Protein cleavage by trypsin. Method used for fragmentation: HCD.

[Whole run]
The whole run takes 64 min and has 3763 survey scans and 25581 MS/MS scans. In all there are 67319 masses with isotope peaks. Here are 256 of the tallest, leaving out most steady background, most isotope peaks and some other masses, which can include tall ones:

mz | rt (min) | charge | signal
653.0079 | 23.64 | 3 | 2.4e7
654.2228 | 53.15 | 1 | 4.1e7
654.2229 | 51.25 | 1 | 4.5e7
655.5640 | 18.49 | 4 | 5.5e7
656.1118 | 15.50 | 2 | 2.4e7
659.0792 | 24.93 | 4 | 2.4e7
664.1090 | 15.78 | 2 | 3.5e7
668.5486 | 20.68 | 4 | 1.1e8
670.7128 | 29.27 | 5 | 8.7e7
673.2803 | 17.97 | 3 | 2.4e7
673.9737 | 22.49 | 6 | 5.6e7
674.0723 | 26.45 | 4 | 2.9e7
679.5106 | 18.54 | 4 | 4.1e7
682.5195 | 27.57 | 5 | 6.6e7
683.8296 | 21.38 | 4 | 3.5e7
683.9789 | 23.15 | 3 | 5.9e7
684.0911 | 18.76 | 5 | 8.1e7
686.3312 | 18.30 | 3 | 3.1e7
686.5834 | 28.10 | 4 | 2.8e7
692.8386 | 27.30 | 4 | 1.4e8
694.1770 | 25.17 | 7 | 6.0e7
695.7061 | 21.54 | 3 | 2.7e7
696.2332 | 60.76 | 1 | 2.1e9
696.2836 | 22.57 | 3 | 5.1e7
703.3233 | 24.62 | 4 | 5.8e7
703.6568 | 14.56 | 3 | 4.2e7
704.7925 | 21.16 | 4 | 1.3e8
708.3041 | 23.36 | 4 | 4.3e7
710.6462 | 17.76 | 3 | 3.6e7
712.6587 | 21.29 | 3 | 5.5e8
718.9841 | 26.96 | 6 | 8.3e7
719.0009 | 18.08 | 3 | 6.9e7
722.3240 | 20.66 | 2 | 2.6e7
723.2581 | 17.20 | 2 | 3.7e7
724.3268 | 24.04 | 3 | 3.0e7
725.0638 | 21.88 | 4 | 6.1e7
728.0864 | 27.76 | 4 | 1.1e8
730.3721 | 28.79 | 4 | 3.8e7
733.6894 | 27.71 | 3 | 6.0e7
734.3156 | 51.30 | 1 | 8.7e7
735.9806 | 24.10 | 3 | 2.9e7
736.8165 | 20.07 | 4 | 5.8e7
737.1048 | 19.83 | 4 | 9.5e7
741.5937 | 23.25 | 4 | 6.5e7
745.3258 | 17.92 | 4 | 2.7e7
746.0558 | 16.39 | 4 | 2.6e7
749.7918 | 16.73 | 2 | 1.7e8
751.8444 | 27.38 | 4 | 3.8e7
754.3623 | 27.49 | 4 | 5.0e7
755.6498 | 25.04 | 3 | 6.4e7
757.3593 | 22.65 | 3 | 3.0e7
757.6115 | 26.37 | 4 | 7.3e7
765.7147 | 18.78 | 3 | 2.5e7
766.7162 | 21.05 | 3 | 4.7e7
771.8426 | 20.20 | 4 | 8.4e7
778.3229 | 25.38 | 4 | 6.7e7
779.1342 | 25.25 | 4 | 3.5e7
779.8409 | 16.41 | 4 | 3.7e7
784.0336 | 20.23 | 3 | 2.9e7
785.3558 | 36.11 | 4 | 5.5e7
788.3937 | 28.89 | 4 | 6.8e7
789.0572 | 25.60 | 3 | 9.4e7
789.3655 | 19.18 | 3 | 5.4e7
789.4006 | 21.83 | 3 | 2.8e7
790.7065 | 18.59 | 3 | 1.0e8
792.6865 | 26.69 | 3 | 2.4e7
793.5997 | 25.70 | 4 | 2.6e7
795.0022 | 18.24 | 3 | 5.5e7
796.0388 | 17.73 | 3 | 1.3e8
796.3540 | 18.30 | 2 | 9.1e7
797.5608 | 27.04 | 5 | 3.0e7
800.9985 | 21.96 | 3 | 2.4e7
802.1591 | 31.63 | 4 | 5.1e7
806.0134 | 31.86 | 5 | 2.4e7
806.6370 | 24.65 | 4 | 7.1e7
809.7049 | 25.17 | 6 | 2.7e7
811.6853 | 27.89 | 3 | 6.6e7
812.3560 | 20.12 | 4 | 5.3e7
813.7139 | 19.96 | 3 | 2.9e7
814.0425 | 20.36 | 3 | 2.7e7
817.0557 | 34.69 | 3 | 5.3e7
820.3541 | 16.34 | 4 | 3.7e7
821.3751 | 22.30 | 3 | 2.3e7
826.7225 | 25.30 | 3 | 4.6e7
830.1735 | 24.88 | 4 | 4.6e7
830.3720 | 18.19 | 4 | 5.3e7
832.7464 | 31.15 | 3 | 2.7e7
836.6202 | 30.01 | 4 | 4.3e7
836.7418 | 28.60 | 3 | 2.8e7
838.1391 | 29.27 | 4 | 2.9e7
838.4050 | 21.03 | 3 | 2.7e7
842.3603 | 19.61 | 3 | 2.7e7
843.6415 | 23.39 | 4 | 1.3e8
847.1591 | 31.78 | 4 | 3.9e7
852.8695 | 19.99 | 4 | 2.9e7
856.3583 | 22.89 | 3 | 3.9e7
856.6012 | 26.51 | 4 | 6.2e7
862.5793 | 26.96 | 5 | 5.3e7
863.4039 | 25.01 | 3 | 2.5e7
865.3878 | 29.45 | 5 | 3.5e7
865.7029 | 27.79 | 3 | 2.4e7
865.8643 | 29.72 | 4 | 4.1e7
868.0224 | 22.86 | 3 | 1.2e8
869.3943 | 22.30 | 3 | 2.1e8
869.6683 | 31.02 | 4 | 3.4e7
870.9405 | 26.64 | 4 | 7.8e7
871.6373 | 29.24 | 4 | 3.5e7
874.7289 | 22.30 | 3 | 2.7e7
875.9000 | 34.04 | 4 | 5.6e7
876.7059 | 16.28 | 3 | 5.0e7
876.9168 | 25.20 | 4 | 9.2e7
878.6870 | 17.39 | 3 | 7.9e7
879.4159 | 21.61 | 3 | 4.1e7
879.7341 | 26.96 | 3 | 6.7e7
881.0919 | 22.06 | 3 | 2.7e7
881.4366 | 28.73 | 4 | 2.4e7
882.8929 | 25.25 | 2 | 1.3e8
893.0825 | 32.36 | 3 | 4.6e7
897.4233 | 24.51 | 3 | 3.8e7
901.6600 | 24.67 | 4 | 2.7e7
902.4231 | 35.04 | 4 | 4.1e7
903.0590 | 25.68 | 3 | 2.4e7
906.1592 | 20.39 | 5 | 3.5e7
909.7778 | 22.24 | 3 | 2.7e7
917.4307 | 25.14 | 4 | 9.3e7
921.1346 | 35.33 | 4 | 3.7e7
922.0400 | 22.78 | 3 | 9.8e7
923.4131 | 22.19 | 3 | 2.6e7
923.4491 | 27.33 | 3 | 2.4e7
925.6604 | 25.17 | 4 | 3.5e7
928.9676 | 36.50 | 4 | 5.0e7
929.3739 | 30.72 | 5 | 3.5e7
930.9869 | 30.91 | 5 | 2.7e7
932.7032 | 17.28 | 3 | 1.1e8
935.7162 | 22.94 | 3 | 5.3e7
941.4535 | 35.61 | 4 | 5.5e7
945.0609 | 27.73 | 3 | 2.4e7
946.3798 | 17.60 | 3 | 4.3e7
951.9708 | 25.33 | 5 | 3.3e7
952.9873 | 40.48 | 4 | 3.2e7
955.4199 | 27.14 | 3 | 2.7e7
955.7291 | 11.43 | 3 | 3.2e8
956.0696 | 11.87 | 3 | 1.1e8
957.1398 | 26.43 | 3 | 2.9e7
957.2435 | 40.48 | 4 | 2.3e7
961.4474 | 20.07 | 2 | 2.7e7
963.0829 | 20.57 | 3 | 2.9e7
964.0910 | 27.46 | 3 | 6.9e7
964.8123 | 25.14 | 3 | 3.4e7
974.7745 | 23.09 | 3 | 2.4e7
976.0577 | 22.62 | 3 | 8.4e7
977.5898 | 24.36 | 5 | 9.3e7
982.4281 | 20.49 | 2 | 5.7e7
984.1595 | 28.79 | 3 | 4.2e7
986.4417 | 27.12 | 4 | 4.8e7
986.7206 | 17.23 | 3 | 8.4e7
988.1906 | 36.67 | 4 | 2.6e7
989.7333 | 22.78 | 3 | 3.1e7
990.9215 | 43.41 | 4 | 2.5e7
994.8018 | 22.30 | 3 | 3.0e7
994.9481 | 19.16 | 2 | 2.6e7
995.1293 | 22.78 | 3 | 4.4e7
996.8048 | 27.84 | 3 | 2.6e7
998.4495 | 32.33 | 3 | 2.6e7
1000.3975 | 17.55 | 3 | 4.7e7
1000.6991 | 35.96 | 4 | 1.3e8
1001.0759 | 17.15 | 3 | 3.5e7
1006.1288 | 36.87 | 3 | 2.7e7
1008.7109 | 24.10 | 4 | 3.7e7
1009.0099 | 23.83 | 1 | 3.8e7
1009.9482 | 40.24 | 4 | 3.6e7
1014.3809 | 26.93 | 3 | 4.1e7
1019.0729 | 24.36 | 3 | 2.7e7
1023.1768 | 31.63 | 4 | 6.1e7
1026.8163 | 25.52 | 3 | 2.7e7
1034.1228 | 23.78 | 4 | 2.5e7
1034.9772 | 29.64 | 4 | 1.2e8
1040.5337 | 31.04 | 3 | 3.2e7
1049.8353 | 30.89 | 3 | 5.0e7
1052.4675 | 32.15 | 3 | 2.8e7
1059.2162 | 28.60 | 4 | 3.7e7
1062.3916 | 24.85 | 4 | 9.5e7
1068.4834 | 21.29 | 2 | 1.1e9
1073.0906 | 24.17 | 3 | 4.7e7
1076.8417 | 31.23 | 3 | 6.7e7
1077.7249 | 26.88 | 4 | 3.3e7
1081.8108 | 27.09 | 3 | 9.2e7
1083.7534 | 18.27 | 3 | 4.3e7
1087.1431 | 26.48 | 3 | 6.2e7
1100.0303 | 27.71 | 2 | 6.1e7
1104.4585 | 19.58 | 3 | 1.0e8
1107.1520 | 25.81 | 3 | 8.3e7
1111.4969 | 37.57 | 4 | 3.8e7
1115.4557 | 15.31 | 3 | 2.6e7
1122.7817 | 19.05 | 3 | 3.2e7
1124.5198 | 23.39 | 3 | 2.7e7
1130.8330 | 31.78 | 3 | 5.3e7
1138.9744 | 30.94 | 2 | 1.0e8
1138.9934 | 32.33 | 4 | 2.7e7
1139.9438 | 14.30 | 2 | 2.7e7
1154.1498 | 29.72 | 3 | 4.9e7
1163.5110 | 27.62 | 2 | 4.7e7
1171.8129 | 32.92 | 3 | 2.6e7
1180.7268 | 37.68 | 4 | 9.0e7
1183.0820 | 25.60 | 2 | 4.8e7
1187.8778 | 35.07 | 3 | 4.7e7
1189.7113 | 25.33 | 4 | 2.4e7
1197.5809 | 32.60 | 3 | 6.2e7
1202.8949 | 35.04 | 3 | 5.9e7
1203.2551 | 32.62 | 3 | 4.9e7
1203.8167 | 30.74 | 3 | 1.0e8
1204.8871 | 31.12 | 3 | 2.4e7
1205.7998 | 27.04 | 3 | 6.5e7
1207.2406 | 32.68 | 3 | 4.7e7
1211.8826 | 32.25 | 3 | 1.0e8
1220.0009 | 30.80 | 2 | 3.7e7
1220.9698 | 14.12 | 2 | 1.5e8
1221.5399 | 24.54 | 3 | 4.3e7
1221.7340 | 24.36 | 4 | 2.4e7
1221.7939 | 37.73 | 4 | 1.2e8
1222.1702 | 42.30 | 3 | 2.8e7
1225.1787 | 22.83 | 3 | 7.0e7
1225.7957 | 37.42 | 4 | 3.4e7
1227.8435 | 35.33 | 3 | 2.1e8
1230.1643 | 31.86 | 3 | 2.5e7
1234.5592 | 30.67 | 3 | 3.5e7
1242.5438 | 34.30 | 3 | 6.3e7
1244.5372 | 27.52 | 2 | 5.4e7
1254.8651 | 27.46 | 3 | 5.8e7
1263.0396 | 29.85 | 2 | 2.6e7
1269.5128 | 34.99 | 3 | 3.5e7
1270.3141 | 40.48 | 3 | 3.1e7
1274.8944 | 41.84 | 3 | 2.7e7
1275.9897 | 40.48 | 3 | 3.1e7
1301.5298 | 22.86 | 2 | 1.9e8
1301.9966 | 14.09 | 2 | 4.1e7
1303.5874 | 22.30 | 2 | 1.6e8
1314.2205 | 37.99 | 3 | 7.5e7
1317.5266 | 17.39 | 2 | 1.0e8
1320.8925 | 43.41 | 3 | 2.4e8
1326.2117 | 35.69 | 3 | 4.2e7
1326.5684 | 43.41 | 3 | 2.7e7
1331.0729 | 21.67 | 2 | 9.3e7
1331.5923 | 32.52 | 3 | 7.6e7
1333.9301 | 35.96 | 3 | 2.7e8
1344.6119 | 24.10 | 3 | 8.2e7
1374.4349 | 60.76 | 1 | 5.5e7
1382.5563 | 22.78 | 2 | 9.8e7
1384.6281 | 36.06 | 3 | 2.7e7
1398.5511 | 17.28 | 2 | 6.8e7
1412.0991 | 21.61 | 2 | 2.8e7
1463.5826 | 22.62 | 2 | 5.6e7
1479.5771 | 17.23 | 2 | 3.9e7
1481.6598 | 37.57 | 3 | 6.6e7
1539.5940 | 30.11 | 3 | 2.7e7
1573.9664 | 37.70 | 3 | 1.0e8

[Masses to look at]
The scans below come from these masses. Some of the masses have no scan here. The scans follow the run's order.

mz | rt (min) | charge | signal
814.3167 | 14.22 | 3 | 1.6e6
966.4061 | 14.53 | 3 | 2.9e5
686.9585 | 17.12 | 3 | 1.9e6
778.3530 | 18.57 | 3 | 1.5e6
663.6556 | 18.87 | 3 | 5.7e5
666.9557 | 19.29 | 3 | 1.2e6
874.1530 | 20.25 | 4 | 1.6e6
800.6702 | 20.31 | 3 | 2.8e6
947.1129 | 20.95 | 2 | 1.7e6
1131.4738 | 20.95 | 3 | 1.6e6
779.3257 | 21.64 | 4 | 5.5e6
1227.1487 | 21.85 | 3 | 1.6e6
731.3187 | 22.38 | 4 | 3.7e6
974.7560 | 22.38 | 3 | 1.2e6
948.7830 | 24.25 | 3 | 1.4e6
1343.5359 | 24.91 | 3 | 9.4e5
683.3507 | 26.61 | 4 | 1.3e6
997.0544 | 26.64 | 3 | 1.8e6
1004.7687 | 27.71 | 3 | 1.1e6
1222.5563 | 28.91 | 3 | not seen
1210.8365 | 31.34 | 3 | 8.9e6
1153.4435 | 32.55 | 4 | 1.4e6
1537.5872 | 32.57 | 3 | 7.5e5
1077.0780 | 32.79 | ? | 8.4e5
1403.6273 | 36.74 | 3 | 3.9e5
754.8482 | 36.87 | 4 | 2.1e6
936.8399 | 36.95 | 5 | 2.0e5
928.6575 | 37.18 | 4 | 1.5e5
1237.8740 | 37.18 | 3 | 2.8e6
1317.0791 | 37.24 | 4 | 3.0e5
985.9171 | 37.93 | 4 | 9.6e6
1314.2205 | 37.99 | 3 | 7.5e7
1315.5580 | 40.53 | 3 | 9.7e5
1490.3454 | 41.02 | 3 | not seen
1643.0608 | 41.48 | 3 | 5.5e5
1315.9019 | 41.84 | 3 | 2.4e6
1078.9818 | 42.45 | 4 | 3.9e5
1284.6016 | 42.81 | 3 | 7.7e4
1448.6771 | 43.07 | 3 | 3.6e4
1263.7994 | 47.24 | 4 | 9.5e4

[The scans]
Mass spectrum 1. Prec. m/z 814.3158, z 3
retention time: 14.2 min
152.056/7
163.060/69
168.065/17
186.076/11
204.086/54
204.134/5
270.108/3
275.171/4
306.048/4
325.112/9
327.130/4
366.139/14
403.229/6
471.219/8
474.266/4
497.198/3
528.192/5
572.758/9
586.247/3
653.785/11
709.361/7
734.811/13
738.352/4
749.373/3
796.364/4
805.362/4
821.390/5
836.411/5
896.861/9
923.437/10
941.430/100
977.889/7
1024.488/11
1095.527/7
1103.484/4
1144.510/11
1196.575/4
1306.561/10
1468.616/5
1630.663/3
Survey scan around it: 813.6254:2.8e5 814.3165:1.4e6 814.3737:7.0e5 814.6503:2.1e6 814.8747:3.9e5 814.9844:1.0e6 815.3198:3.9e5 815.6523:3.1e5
Interpreted peaks:
m/z 204.134: y2
m/z 275.171: y3
m/z 403.229: y5
m/z 474.266: y6
m/z 749.373: y9
m/z 836.411: y10
m/z 923.437: y11
m/z 1024.488: y12
m/z 1095.527: y13
m/z 1196.575: y14
Assignment: MAS(ph)RKEGT(ph)GS(ph)TATSSSSTAGAAGK, 0.60; else MAS(ph)RKEGTGS(ph)T(ph)ATSSSSTAGAAGK, 0.10
The fragments leave the site open.

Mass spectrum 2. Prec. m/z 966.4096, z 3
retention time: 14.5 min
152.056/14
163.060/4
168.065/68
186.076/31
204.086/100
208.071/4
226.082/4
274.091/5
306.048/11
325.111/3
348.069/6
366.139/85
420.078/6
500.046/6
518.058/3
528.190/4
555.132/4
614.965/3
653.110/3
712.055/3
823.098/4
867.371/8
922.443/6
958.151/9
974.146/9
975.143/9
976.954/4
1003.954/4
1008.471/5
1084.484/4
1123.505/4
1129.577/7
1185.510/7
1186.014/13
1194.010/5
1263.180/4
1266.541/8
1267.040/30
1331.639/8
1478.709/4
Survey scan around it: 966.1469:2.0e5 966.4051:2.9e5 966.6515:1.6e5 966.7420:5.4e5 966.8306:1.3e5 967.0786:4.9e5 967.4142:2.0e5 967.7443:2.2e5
Interpreted peaks: none
Assignment: no reliable match

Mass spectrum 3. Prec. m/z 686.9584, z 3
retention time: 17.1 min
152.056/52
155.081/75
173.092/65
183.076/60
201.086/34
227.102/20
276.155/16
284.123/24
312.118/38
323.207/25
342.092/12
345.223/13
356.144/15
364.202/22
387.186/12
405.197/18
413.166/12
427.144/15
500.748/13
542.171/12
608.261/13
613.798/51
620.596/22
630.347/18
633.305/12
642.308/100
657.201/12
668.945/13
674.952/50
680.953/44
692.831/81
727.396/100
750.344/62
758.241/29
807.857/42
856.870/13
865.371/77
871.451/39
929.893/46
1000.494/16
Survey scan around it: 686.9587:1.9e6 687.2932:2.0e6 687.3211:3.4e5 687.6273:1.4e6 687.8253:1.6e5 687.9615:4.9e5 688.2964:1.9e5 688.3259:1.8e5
Interpreted peaks:
m/z 155.081: internal-GP
m/z 173.092: a2
m/z 183.076: b2-H2O
m/z 201.086: b2
m/z 227.102: internal-PE
m/z 276.155: y2
m/z 284.123: internal-GPE
m/z 312.118: b3-H2O
m/z 323.207: internal-PPK
m/z 356.144: internal-PEE
m/z 364.202: y6(2+)
m/z 387.186: y3-H2O
m/z 405.197: y3
m/z 413.166: internal-GPEE
m/z 427.144: b4-H2O
m/z 500.748: y9(2+)
m/z 542.171: b5-H2O
m/z 613.798: y11(2+)
m/z 630.347: y5
m/z 633.305: y12-H2O(2+)
m/z 642.308: y12(2+)
m/z 657.201: b6-H2O
m/z 680.953: parent-H2O(3+)
m/z 692.831: y13(2+)
m/z 727.396: y6
m/z 750.344: y14(2+)
m/z 758.241: b7-H2O
m/z 807.857: y15(2+)
m/z 865.371: y16(2+)
m/z 871.451: y8
m/z 929.893: y17(2+)
m/z 1000.494: y9
Assignment: EAEDDDTGPEEGSPPKEEK, 0.99

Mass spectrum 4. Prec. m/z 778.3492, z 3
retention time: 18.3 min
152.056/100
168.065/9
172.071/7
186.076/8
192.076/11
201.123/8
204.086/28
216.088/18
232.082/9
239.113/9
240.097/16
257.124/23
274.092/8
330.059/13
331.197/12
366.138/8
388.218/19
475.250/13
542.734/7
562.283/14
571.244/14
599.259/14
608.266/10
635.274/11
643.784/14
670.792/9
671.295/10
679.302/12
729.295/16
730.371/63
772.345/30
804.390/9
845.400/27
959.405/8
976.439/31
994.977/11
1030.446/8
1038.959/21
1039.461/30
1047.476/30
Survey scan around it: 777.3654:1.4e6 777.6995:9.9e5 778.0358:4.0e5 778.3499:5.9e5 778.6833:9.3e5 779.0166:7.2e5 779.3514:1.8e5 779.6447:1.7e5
Interpreted peaks:
m/z 172.071: internal-GGG
m/z 239.113: b2-H2O
m/z 240.097: b2-NH3
m/z 257.124: b2
m/z 331.197: y3
m/z 388.218: y4
m/z 475.250: y5
m/z 542.734: b14-NH3(2+)
m/z 562.283: y6
m/z 571.244: b15-NH3(2+)
m/z 599.259: b16-H2O(2+)
m/z 608.266: b16(2+)
m/z 635.274: b17-NH3(2+)
m/z 643.784: b17(2+)
m/z 670.792: b18-NH3(2+)
m/z 671.295: b18-NH3(2+) iso1
m/z 679.302: b18(2+)
m/z 730.371: y8
m/z 772.345: parent-H2O(3+)
m/z 845.400: y9
m/z 959.405: y10-NH3
m/z 976.439: y10
m/z 1030.446: y11-NH3
m/z 1038.959: y26(2+)
m/z 1039.461: y26(2+) iso1
m/z 1047.476: y11
Assignment: QQPPHGGGGGGGGGGGAAMDPASSGPSK, 0.90

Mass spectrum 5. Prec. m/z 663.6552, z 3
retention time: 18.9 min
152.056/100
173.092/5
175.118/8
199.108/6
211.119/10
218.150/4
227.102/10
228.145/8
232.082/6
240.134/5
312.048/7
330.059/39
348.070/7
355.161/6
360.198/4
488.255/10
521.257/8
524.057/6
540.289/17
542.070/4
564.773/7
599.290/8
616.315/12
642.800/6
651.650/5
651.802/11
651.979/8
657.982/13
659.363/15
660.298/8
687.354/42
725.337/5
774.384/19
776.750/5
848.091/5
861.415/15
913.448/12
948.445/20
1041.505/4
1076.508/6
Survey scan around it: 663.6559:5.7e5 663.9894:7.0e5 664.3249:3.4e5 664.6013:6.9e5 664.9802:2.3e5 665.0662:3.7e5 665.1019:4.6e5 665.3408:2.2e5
Interpreted peaks:
m/z 175.118: y1
m/z 199.108: internal-PE-CO
m/z 211.119: b2-NH3
m/z 227.102: internal-PE
m/z 228.145: b2
m/z 355.161: internal-PEQ
m/z 360.198: y3
m/z 488.255: y4
m/z 521.257: b9(2+)
m/z 540.289: b5
m/z 564.773: b10(2+)
m/z 599.290: y5-NH3
m/z 616.315: y5
m/z 642.800: b12-H2O(2+)
m/z 651.802: b12(2+)
m/z 657.982: parent-NH3(3+)
m/z 659.363: a6
m/z 687.354: b6
m/z 725.337: y13(2+)
m/z 774.384: y7
m/z 861.415: y8
m/z 913.448: b8
m/z 948.445: y9
m/z 1041.505: b9
m/z 1076.508: y10
Assignment: ARPSQFPEQSSSAQQNAR, 0.99

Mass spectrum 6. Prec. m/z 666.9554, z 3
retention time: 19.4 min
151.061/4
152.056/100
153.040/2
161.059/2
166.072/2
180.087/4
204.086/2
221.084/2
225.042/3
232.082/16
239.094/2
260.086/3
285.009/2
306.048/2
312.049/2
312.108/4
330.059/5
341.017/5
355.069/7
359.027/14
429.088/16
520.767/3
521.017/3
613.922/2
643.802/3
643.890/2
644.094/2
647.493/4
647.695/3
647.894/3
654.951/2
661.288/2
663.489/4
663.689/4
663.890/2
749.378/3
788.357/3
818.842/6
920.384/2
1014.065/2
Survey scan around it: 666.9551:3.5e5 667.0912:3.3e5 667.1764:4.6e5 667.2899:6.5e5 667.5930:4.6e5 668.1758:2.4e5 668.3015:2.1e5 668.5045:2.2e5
Interpreted peaks:
m/z 260.086: b3
m/z 661.288: parent-NH3(3+)
m/z 749.378: y7
Assignment: SGDLDSC(cam)PSTTETSQNTAK, 0.55

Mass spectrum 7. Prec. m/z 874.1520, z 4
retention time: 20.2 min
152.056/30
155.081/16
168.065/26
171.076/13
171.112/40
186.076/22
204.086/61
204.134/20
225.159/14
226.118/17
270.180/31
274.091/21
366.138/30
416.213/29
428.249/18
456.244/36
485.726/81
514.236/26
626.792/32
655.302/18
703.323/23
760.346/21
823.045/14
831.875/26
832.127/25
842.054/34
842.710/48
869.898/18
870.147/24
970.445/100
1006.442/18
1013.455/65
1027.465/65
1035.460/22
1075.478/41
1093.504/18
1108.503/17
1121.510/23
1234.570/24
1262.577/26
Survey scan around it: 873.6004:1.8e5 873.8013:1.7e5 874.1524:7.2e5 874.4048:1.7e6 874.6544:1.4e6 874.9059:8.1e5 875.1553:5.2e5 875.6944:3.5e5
Interpreted peaks: none
Assignment: no peptide assigned

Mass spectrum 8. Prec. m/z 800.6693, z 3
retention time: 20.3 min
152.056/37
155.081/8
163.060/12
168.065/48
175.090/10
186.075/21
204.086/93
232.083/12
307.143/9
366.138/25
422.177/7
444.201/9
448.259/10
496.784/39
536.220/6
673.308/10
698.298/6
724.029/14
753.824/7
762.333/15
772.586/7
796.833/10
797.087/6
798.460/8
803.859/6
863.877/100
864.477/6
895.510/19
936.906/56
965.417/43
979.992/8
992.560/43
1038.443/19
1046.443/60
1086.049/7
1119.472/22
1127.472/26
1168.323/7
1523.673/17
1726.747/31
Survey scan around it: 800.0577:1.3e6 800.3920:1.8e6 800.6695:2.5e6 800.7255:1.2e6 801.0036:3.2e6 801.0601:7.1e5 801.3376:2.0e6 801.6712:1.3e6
Interpreted peaks:
m/z 168.065: ox HexNAc-2H2O
m/z 175.090: a2
m/z 186.075: ox HexNAc-H2O
m/z 204.086: ox HexNAc
m/z 307.143: y2
m/z 366.138: ox HexHexNAc
m/z 444.201: y3
m/z 673.308: y5
m/z 762.333: Y0(2+)
m/z 863.877: Y1(2+)
m/z 936.906: Y1+Fuc(2+)
m/z 965.417: Y2(2+)
m/z 1038.443: Y2+Fuc(2+)
m/z 1046.443: y8-H2O
m/z 1127.472: Y4(2+)
m/z 1523.673: Y0
m/z 1726.747: Y1
Assignment: AMSGINN(HexNAc2Hex2Fuc1)YTQHC(cam)K, 0.90

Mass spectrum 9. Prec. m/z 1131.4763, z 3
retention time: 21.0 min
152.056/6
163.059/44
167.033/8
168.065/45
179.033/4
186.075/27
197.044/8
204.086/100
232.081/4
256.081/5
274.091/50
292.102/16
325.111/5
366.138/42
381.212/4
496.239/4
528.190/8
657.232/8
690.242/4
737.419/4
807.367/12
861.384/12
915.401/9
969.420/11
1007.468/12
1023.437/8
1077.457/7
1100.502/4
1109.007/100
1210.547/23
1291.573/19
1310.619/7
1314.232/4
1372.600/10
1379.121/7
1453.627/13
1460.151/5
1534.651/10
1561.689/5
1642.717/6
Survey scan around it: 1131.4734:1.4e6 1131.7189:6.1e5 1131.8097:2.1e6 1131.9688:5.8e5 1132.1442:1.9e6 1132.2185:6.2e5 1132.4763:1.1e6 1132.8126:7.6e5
Interpreted peaks:
m/z 168.065: ox HexNAc-2H2O
m/z 186.075: ox HexNAc-H2O
m/z 204.086: ox HexNAc
m/z 366.138: ox HexHexNAc
m/z 381.212: y3
m/z 496.239: y4
m/z 528.190: ox Hex2HexNAc
m/z 737.419: y6
m/z 807.367: Y2(3+)
m/z 861.384: Y3(3+)
m/z 915.401: Y4(3+)
m/z 969.420: Y5(3+)
m/z 1007.468: Y0(2+)
m/z 1109.007: Y1(2+)
m/z 1210.547: Y2(2+)
m/z 1291.573: Y3(2+)
m/z 1310.619: y11
m/z 1372.600: Y4(2+)
m/z 1453.627: Y5(2+)
Assignment: TSNSSQVSNEQDKIDAYK plus an N-glycan near 1378 Da; its composition is open, 0.90

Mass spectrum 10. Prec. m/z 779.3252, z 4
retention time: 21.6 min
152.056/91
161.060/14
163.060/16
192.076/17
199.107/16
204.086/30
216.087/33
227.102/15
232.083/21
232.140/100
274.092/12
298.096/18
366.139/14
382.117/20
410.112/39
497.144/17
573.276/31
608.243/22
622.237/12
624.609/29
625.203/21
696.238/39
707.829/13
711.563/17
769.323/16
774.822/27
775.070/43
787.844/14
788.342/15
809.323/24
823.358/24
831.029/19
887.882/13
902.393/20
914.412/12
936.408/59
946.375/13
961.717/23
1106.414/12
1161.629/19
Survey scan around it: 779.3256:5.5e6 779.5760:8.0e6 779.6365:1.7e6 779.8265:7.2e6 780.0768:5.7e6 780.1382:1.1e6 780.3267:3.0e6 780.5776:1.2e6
Interpreted peaks:
m/z 199.107: internal-PE-CO
m/z 227.102: internal-PE
m/z 232.140: y2
m/z 298.096: internal-HC(cam)
m/z 382.117: a3
m/z 410.112: b3
m/z 497.144: b4
m/z 573.276: y10(2+)
m/z 622.237: b10(2+)
m/z 624.609: y17(3+)
m/z 625.203: b5
m/z 696.238: b6
m/z 707.829: y13(2+)
m/z 769.323: y20(3+)
m/z 774.822: parent-H2O(4+)
m/z 775.070: parent-NH3(4+)
m/z 787.844: y14(2+)
m/z 788.342: y14(2+) iso1
m/z 809.323: b7
m/z 823.358: y15(2+)
m/z 887.882: y16(2+)
m/z 902.393: y24(3+)
m/z 936.408: y17(2+)
m/z 946.375: b8
m/z 961.717: b25(3+)
m/z 1106.414: b9
Assignment: C(pyrocam)EHSQALHC(cam)HPEAC(cam)GPDATC(cam)VNRPDGR, 0.70

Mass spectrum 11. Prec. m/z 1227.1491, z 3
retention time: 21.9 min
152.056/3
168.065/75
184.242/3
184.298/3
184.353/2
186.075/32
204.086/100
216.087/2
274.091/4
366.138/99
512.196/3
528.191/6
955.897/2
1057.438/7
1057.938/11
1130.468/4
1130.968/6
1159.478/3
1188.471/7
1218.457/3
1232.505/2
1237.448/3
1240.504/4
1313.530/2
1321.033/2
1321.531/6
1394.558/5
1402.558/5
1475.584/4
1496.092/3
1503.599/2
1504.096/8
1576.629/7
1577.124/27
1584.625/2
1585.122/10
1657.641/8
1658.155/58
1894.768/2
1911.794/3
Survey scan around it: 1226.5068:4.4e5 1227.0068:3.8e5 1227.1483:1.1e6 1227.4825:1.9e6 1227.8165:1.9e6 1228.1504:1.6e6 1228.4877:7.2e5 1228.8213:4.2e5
Interpreted peaks: none
Assignment: unknown

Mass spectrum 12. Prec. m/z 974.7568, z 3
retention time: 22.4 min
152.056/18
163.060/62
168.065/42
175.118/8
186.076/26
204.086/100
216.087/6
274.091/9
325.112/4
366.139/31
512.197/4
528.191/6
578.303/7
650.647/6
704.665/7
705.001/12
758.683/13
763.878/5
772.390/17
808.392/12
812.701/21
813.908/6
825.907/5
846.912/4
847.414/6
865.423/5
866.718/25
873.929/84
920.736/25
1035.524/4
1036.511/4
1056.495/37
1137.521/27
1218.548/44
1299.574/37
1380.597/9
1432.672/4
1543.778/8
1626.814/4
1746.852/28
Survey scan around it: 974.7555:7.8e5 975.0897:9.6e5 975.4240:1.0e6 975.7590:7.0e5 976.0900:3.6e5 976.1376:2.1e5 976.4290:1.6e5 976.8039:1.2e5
Interpreted peaks:
m/z 168.065: ox HexNAc-2H2O
m/z 175.118: y1
m/z 186.076: ox HexNAc-H2O
m/z 204.086: ox HexNAc
m/z 366.139: ox HexHexNAc
m/z 528.191: ox Hex2HexNAc
m/z 578.303: y4
m/z 650.647: Y2(3+)
m/z 704.665: Y3(3+)
m/z 705.001: Y3(3+) iso1
m/z 758.683: Y4(3+)
m/z 772.390: Y0(2+)
m/z 808.392: y6
m/z 812.701: Y5(3+)
m/z 873.929: Y1(2+)
m/z 1035.524: y8
m/z 1056.495: Y3(2+)
m/z 1137.521: Y4(2+)
m/z 1218.548: Y5(2+)
m/z 1543.778: Y0
m/z 1746.852: Y1
Assignment: KWGHNITEFQQR plus an N-glycan near 1378 Da; its composition is open, 0.90

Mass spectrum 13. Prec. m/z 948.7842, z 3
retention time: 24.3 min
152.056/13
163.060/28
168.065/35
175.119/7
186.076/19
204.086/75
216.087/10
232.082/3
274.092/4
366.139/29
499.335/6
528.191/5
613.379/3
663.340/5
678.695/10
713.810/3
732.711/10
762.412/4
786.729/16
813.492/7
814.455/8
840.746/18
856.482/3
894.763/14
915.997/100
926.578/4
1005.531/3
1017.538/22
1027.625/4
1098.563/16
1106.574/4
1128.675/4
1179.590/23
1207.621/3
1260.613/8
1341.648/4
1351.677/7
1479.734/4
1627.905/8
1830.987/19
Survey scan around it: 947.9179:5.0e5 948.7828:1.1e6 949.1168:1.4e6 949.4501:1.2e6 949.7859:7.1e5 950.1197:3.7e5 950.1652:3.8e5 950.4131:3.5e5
Interpreted peaks:
m/z 168.065: ox HexNAc-2H2O
m/z 175.119: y1
m/z 186.076: ox HexNAc-H2O
m/z 204.086: ox HexNAc
m/z 366.139: ox HexHexNAc
m/z 499.335: y4
m/z 528.191: ox Hex2HexNAc
m/z 613.379: y5
m/z 678.695: Y2(3+)
m/z 732.711: Y3(3+)
m/z 786.729: Y4(3+)
m/z 813.492: y7
m/z 814.455: Y0(2+)
m/z 840.746: Y5(3+)
m/z 915.997: Y1(2+)
m/z 926.578: y8
m/z 1017.538: Y2(2+)
m/z 1027.625: y9
m/z 1098.563: Y3(2+)
m/z 1128.675: y10
m/z 1179.590: Y4(2+)
m/z 1260.613: Y5(2+)
m/z 1627.905: Y0
m/z 1830.987: Y1
Assignment: LSQGNTTLSINPVKR with an N-glycan of about 1216 Da, composition not settled, 0.90

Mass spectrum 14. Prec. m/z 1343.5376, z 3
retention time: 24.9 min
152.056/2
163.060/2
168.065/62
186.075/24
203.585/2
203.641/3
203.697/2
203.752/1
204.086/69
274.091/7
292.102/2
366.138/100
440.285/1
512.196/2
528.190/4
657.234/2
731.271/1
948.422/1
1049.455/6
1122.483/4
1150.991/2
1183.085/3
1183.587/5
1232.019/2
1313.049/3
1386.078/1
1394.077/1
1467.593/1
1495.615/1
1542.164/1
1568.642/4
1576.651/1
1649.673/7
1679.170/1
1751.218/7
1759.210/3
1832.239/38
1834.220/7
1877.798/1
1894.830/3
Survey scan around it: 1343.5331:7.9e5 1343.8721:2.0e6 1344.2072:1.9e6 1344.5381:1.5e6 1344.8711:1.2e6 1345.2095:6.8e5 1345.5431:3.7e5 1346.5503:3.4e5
Interpreted peaks: none
Assignment: unknown

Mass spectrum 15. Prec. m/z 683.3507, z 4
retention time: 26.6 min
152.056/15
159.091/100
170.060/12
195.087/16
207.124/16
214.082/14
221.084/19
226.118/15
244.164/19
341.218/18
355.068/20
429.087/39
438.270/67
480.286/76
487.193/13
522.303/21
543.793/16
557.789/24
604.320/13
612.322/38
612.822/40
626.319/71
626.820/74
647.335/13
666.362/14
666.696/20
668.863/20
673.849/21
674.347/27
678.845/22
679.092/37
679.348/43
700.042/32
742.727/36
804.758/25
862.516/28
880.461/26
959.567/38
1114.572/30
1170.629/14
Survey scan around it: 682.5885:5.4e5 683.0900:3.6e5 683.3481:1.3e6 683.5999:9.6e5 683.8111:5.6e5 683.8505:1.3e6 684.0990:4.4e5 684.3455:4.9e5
Interpreted peaks:
m/z 159.091: imm. W
m/z 214.082: b3-H2O
m/z 226.118: internal-PQ
m/z 244.164: y2
m/z 341.218: y3
m/z 438.270: y4
m/z 480.286: y9(2+)
m/z 487.193: b5-H2O
m/z 522.303: internal-PPQAK
m/z 647.335: y24(4+)
m/z 666.362: y19(3+)
m/z 666.696: y19(3+) iso1
m/z 678.845: parent-H2O(4+)
m/z 679.092: parent-NH3(4+)
m/z 679.348: parent-NH3(4+) iso1
m/z 700.042: y20(3+)
m/z 742.727: y21(3+)
m/z 804.758: y22(3+)
m/z 862.516: y8
m/z 959.567: y9
Assignment: GSSSWQTSRPPAQGASWPPQAKPPPK, 0.90

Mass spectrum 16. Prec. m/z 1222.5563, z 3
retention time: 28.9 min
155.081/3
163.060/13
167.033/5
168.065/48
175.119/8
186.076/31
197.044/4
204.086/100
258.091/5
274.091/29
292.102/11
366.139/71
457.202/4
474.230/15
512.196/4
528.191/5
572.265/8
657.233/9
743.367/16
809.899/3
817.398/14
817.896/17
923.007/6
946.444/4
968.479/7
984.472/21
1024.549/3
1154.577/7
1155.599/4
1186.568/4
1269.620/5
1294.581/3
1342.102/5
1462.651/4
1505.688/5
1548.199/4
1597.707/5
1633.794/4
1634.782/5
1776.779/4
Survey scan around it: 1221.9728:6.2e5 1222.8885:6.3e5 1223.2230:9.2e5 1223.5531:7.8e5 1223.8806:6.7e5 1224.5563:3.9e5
Interpreted peaks:
m/z 175.119: y1
m/z 457.202: y4-NH3
m/z 474.230: y4
m/z 572.265: b6
m/z 743.367: y7
m/z 817.398: y17(2+)
m/z 817.896: y17(2+) iso1
m/z 984.472: y10
m/z 1154.577: y12
m/z 1294.581: b14
m/z 1633.794: y17
m/z 1776.779: y18-NH3
Assignment: DGVKGDP(ox)GPP(ox)GPMGPPGETPC(cam)PPGNNGLP(ox)GAP(ox)GVP(ox)GER, 0.25; else DGVKGDP(ox)GPPGPM(ox)GPPGETPC(cam)PPGNNGLP(ox)GAP(ox)GVP(ox)GER, 0.05
The fragments leave the site open.

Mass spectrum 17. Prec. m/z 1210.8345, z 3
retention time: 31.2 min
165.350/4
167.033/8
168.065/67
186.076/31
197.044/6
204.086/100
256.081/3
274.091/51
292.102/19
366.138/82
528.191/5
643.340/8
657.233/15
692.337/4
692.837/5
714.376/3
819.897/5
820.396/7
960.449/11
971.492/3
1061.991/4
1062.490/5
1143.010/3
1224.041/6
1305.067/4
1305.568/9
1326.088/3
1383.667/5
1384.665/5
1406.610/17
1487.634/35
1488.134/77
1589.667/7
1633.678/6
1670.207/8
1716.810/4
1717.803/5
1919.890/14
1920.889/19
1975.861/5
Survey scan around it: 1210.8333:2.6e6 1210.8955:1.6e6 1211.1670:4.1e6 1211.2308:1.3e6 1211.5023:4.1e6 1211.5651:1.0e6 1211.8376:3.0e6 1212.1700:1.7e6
Interpreted peaks: none
Assignment: unidentified

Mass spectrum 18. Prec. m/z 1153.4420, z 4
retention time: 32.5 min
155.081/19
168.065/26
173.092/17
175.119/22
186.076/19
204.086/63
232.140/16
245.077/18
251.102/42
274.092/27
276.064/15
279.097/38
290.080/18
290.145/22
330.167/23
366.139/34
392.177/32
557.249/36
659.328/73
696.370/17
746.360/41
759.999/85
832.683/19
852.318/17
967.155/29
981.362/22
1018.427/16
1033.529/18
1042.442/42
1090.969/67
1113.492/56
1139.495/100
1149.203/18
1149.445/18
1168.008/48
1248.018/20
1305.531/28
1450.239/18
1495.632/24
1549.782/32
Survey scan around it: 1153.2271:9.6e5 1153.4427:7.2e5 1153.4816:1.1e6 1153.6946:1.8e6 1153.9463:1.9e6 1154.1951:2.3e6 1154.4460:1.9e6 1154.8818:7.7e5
Interpreted peaks:
m/z 155.081: internal-GP
m/z 245.077: internal-ED
m/z 251.102: a2
m/z 276.064: internal-C(cam)D
m/z 279.097: b2
m/z 290.080: internal-C(cam)E
m/z 392.177: b3
m/z 557.249: y10(2+)
m/z 759.999: y20(3+)
m/z 852.318: b7
m/z 981.362: b8
m/z 1042.442: y18(2+)
m/z 1090.969: y19(2+)
m/z 1113.492: y10
m/z 1139.495: y20(2+)
m/z 1168.008: y21(2+)
m/z 1248.018: y22(2+)
m/z 1305.531: y23(2+)
Assignment: DYLC(cam)DGQEDC(cam)EDGSDELDC(cam)GPPPPC(cam)EPNEFPC(cam)GNGHC(cam)ALK, 0.90

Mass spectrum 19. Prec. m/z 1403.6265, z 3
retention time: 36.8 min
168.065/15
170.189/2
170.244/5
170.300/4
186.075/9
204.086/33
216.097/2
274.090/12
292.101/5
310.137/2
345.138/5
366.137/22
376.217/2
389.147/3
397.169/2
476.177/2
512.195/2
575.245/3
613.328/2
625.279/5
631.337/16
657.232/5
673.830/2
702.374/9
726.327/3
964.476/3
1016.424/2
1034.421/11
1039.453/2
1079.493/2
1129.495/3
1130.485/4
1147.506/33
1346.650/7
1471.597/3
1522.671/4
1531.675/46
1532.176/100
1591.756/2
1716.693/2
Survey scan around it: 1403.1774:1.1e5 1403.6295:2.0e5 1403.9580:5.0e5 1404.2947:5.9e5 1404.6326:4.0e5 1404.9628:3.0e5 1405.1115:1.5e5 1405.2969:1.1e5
Interpreted peaks:
m/z 216.097: b2
m/z 310.137: internal-PPD
m/z 345.138: b3
m/z 376.217: y3
m/z 389.147: internal-QEM
m/z 397.169: internal-PPDS
m/z 476.177: b4
m/z 575.245: b5
m/z 613.328: y6-H2O
m/z 625.279: internal-PPDSVE
m/z 631.337: y6
m/z 673.830: y13(2+)
m/z 702.374: y7
m/z 964.476: y9
m/z 1034.421: b9
m/z 1079.493: y10
m/z 1129.495: b10-H2O
m/z 1130.485: b10-NH3
m/z 1147.506: b10
m/z 1346.650: y13
m/z 1522.671: y30-H2O(2+)
m/z 1531.675: y30(2+)
m/z 1532.176: y30(2+) iso1
m/z 1591.756: y16
Assignment: SQEMVMEQAIPPDSVETPTDSETDGSTPVADFDAPGTTQK, 0.90

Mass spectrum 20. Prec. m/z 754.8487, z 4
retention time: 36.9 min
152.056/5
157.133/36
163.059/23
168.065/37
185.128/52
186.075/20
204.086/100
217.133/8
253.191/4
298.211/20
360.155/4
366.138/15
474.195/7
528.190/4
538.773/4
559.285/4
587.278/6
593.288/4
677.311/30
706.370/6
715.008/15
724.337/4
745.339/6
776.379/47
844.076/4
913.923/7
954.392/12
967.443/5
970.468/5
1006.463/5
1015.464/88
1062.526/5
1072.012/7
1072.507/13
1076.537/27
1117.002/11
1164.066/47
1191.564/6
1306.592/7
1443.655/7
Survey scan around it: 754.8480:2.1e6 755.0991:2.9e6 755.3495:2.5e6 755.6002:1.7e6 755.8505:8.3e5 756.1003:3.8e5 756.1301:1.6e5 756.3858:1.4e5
Interpreted peaks: none
Assignment: no confident match

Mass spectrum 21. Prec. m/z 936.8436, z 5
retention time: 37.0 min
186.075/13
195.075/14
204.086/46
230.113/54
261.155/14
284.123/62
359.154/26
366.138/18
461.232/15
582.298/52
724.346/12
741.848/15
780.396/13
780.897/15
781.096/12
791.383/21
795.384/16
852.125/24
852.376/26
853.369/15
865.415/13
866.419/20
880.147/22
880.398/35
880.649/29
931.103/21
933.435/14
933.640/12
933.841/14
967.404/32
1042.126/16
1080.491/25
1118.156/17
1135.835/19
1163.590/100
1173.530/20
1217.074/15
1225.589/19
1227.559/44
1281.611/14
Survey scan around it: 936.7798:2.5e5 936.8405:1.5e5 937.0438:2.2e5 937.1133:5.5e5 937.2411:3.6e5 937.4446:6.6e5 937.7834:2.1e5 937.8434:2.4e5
Interpreted peaks:
m/z 284.123: internal-PAD
m/z 582.298: y11(2+)
m/z 724.346: y6
m/z 780.396: y15(2+)
m/z 780.897: y15(2+) iso1
m/z 795.384: y7
m/z 866.419: y8
m/z 933.435: parent-NH3(5+)
m/z 933.640: parent-NH3(5+) iso1
m/z 933.841: parent-NH3(5+) iso2
m/z 1163.590: y11
Assignment: LK(hex)EC(cam)C(cam)EKPLLEKSHC(cam)IAEVENDEM(ox)PADLPSLAADFVESK, 0.20; else LKEC(cam)C(cam)EKPLLEK(hex)SHC(cam)IAEVENDEM(ox)PADLPSLAADFVESK, 0.10
The fragments leave the site open.

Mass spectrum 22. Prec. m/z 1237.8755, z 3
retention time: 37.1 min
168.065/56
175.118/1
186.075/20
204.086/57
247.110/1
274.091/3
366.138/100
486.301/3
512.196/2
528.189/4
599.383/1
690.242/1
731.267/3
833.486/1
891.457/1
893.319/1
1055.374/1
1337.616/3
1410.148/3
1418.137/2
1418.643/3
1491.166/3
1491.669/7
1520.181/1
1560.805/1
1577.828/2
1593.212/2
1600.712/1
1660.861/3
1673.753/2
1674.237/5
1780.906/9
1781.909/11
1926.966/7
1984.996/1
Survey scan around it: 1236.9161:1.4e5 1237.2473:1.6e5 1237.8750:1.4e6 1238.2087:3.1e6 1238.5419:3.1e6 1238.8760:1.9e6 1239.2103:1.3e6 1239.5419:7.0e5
Interpreted peaks:
m/z 168.065: ox HexNAc-2H2O
m/z 175.118: y1
m/z 186.075: ox HexNAc-H2O
m/z 204.086: ox HexNAc
m/z 366.138: ox HexHexNAc
m/z 486.301: y4
m/z 512.196: ox HexHexNAcFuc
m/z 528.189: ox Hex2HexNAc
m/z 599.383: y5
m/z 833.486: y7
m/z 1577.828: Y0
m/z 1780.906: Y1
m/z 1781.909: Y1 iso1
m/z 1926.966: Y1+Fuc
Assignment: MIEN(HexNAc5Hex6Fuc1)GSLSFLPTLR, 0.90

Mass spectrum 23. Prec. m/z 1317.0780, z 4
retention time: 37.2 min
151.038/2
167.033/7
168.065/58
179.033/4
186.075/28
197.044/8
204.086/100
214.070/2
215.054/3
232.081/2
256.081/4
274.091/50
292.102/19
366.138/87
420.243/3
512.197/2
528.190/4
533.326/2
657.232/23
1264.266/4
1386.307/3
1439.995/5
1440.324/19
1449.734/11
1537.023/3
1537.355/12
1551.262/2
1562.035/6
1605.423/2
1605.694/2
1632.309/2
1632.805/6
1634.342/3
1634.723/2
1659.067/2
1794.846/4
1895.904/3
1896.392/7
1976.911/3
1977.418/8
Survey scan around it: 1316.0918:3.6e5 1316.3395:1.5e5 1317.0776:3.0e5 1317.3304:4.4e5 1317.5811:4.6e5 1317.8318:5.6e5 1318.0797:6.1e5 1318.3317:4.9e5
Interpreted peaks: none
Assignment: not identified

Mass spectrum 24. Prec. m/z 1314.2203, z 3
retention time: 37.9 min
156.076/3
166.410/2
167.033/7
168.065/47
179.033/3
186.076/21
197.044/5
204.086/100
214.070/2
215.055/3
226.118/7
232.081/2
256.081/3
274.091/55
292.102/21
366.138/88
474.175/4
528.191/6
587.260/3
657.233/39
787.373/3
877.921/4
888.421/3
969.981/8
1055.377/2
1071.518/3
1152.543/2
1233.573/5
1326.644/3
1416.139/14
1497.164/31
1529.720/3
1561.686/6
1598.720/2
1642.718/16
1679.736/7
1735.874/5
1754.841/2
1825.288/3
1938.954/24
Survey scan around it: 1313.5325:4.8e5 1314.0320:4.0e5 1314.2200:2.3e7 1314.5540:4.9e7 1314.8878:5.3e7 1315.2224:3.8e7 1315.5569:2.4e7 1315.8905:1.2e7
Interpreted peaks:
m/z 156.076: y1
m/z 168.065: ox HexNAc-2H2O
m/z 186.076: ox HexNAc-H2O
m/z 204.086: ox HexNAc
m/z 226.118: internal-PQ
m/z 274.091: ox NeuAc-H2O
m/z 292.102: ox NeuAc
m/z 366.138: ox HexHexNAc
m/z 474.175: y4
m/z 528.191: ox Hex2HexNAc
m/z 587.260: y5
m/z 657.233: ox HexHexNAcNeuAc
m/z 787.373: y7
m/z 888.421: y8
m/z 969.981: Y1(2+)
m/z 1071.518: Y2(2+)
m/z 1152.543: Y3(2+)
m/z 1233.573: Y4(2+)
m/z 1326.644: y12
m/z 1735.874: Y0
m/z 1938.954: Y1
Assignment: ALPQPQN(HexNAc4Hex5NeuAc2)VTSLLGC(cam)TH, 0.90

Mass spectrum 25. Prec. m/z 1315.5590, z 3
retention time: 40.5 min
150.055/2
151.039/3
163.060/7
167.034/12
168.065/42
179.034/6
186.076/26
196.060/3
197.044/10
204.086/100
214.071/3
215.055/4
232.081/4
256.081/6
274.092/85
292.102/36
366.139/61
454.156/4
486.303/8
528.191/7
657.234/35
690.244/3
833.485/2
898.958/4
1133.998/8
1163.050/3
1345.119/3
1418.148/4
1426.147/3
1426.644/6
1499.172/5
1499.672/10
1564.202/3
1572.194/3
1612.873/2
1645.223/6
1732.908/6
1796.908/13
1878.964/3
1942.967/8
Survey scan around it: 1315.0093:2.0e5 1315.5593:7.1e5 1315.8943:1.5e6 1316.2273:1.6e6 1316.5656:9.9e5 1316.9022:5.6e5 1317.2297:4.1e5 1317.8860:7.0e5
Interpreted peaks: none
Assignment: unidentified

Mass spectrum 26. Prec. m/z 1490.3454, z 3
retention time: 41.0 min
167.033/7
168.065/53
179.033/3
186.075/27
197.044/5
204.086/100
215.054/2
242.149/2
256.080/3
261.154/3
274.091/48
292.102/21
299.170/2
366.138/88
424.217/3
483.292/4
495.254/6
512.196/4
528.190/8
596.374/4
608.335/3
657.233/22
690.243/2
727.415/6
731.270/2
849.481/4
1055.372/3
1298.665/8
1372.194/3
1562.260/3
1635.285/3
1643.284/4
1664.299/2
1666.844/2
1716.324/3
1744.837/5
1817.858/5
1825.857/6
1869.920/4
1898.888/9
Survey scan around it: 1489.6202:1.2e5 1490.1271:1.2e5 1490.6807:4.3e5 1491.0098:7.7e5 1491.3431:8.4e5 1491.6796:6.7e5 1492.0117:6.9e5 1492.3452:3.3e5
Interpreted peaks:
m/z 168.065: ox HexNAc-2H2O
m/z 186.075: ox HexNAc-H2O
m/z 204.086: ox HexNAc
m/z 242.149: internal-IQ
m/z 261.154: y2
m/z 274.091: ox NeuAc-H2O
m/z 292.102: ox NeuAc
m/z 299.170: internal-IQG
m/z 366.138: ox HexHexNAc
m/z 424.217: y3
m/z 483.292: b5
m/z 495.254: y4
m/z 528.190: ox Hex2HexNAc
m/z 596.374: b6
m/z 608.335: y5
m/z 657.233: ox HexHexNAcNeuAc
m/z 727.415: b7
m/z 849.481: y7
m/z 1298.665: Y1(2+)
m/z 1562.260: Y4(2+)
m/z 1643.284: Y5(2+)
m/z 1666.844: y14
Assignment: AIIQGLMPDQNYTVQIIAYNK, glycosylated (about 2076 Da of glycan, composition uncertain), 0.90

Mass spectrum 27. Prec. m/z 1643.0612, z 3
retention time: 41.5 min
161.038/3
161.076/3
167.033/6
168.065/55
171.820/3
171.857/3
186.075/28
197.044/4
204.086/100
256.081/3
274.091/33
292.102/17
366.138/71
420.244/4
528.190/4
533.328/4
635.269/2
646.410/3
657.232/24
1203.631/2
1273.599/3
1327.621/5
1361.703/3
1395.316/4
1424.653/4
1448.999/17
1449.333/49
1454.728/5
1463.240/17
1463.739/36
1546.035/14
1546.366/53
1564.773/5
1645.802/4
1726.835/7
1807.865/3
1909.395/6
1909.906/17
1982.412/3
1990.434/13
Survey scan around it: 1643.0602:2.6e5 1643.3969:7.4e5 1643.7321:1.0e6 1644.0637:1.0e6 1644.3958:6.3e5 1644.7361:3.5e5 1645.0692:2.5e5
Interpreted peaks: none
Assignment: unidentified

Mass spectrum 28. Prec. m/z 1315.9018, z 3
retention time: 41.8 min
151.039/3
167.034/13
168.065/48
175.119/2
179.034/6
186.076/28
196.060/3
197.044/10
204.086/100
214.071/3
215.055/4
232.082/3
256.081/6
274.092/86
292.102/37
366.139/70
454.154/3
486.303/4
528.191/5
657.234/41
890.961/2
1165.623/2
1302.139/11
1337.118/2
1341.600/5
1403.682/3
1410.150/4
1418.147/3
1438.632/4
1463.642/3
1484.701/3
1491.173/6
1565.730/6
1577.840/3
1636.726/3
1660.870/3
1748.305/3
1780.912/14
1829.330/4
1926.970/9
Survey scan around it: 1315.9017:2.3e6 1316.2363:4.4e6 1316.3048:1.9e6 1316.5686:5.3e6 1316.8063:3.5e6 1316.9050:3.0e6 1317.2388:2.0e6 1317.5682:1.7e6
Interpreted peaks: none
Assignment: not identified

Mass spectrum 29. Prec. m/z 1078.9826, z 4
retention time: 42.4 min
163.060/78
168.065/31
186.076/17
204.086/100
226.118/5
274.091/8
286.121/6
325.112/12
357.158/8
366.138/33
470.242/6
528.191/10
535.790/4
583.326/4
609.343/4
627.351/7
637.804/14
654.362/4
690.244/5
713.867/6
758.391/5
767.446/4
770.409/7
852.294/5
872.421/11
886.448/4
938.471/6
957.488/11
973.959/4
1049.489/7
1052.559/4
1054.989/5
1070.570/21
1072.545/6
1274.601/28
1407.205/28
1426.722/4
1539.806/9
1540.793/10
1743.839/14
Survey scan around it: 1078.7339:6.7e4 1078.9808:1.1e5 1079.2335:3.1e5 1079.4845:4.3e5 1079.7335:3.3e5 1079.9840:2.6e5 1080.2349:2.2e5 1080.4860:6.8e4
Interpreted peaks: none
Assignment: unassigned

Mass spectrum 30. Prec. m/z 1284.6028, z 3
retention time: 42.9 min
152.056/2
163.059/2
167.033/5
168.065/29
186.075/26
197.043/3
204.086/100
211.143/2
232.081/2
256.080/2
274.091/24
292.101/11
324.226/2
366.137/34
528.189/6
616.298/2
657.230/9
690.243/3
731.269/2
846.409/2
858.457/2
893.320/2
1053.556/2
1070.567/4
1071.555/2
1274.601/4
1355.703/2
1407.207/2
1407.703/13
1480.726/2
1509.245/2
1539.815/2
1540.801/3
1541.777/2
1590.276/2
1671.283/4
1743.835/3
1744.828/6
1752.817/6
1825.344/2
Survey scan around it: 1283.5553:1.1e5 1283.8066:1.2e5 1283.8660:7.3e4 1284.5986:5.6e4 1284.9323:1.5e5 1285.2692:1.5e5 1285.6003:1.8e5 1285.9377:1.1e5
Interpreted peaks: none
Assignment: no confident match

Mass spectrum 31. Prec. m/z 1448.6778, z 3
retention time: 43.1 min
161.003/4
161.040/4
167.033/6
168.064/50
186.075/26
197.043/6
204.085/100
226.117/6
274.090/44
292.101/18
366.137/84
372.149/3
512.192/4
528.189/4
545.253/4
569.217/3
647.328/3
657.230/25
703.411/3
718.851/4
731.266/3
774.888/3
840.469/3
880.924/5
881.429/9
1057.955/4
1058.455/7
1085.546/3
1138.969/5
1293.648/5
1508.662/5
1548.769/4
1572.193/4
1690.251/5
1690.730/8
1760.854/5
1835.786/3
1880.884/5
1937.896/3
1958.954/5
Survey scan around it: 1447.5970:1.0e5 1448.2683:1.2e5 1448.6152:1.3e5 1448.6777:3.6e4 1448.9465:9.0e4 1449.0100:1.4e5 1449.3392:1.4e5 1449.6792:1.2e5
Interpreted peaks:
m/z 372.149: b4
m/z 647.328: y12(2+)
m/z 703.411: y6
m/z 774.888: y15(2+)
m/z 840.469: y7
m/z 880.924: y17(2+)
m/z 881.429: y17(2+) iso1
m/z 1085.546: y21(2+)
m/z 1293.648: y12
m/z 1548.769: y15
m/z 1760.854: y17
Assignment: ANGEVNPQYDSTFLFDNDFPALQPDAPSPGPSDHPLFQAK, 0.60

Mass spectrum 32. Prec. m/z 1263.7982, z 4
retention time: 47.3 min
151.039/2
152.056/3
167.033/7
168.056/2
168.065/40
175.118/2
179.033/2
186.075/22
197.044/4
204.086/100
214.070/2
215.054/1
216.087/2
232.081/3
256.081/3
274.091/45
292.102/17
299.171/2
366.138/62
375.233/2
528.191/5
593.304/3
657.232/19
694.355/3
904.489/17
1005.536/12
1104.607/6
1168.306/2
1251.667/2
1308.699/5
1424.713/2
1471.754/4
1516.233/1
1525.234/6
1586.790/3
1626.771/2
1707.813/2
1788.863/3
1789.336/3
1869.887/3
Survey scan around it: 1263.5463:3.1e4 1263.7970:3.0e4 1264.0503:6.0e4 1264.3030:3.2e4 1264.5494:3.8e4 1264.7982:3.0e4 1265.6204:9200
Interpreted peaks:
m/z 168.065: ox HexNAc-2H2O
m/z 175.118: y1
m/z 186.075: ox HexNAc-H2O
m/z 204.086: ox HexNAc
m/z 274.091: ox NeuAc-H2O
m/z 292.102: ox NeuAc
m/z 299.171: b3
m/z 366.138: ox HexHexNAc
m/z 375.233: y3
m/z 528.191: ox Hex2HexNAc
m/z 593.304: y5
m/z 657.232: ox HexHexNAcNeuAc
m/z 694.355: y6
m/z 904.489: y8
m/z 1005.536: y9
m/z 1104.607: y10
m/z 1251.667: y11
m/z 1308.699: y12
m/z 1471.754: y13
m/z 1525.234: Y1(2+)
m/z 1586.790: y14
m/z 1626.771: Y2(2+)
m/z 1707.813: Y3(2+)
Assignment: AN(HexNAc4Hex5NeuAc2)LSSQALQM(ox)SLDYGFVTPLTSMSIR selected as M+1, 0.90

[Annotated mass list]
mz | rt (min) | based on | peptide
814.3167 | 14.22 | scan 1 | MAS(ph)RKEGT(ph)GS(ph)TATSSSSTAGAAGK (uncertain)
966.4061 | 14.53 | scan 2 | unassigned
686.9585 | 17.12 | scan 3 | EAEDDDTGPEEGSPPKEEK
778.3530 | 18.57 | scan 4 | QQPPHGGGGGGGGGGGAAMDPASSGPSK
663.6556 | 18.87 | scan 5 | ARPSQFPEQSSSAQQNAR
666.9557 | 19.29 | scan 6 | SGDLDSC(cam)PSTTETSQNTAK (uncertain)
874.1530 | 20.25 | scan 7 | unassigned
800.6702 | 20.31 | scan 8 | AMSGINN(HexNAc2Hex2Fuc1)YTQHC(cam)K
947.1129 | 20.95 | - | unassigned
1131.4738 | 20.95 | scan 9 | TSNSSQVSNEQDKIDAYK carrying about 1378 Da of N-glycan of unsettled composition
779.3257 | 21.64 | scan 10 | C(pyrocam)EHSQALHC(cam)HPEAC(cam)GPDATC(cam)VNRPDGR (uncertain)
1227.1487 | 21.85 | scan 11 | unassigned
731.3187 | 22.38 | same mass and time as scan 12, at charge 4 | KWGHNITEFQQR with an N-glycan of about 1378 Da, composition not settled
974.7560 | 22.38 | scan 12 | KWGHNITEFQQR plus an N-glycan near 1378 Da; its composition is open
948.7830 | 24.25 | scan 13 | LSQGNTTLSINPVKR carrying about 1216 Da of N-glycan of unsettled composition
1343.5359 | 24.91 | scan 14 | unassigned
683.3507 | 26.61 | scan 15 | GSSSWQTSRPPAQGASWPPQAKPPPK
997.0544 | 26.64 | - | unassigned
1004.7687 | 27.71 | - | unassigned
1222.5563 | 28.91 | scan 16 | DGVKGDP(ox)GPP(ox)GPMGPPGETPC(cam)PPGNNGLP(ox)GAP(ox)GVP(ox)GER (only a guess)
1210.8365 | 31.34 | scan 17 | unassigned
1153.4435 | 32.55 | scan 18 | DYLC(cam)DGQEDC(cam)EDGSDELDC(cam)GPPPPC(cam)EPNEFPC(cam)GNGHC(cam)ALK
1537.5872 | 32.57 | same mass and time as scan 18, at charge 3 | DYLC(cam)DGQEDC(cam)EDGSDELDC(cam)GPPPPC(cam)EPNEFPC(cam)GNGHC(cam)ALK
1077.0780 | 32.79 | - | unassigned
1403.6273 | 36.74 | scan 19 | SQEMVMEQAIPPDSVETPTDSETDGSTPVADFDAPGTTQK
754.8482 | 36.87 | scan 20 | unassigned
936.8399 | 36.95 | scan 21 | LK(hex)EC(cam)C(cam)EKPLLEKSHC(cam)IAEVENDEM(ox)PADLPSLAADFVESK (only a guess)
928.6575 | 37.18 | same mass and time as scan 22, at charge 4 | MIEN(HexNAc5Hex6Fuc1)GSLSFLPTLR
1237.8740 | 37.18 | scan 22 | MIEN(HexNAc5Hex6Fuc1)GSLSFLPTLR
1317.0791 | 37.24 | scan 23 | unassigned
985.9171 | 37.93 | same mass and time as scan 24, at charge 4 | ALPQPQN(HexNAc4Hex5NeuAc2)VTSLLGC(cam)TH
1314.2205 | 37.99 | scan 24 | ALPQPQN(HexNAc4Hex5NeuAc2)VTSLLGC(cam)TH
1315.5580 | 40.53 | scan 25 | unassigned
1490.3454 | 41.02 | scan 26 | AIIQGLMPDQNYTVQIIAYNK with an N-glycan of about 2076 Da, composition not settled
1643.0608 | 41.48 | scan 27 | unassigned
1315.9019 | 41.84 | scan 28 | unassigned
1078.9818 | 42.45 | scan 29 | unassigned
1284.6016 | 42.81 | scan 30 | unassigned
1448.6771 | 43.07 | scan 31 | ANGEVNPQYDSTFLFDNDFPALQPDAPSPGPSDHPLFQAK (uncertain)
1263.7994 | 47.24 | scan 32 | AN(HexNAc4Hex5NeuAc2)LSSQALQM(ox)SLDYGFVTPLTSMSIR selected as M+1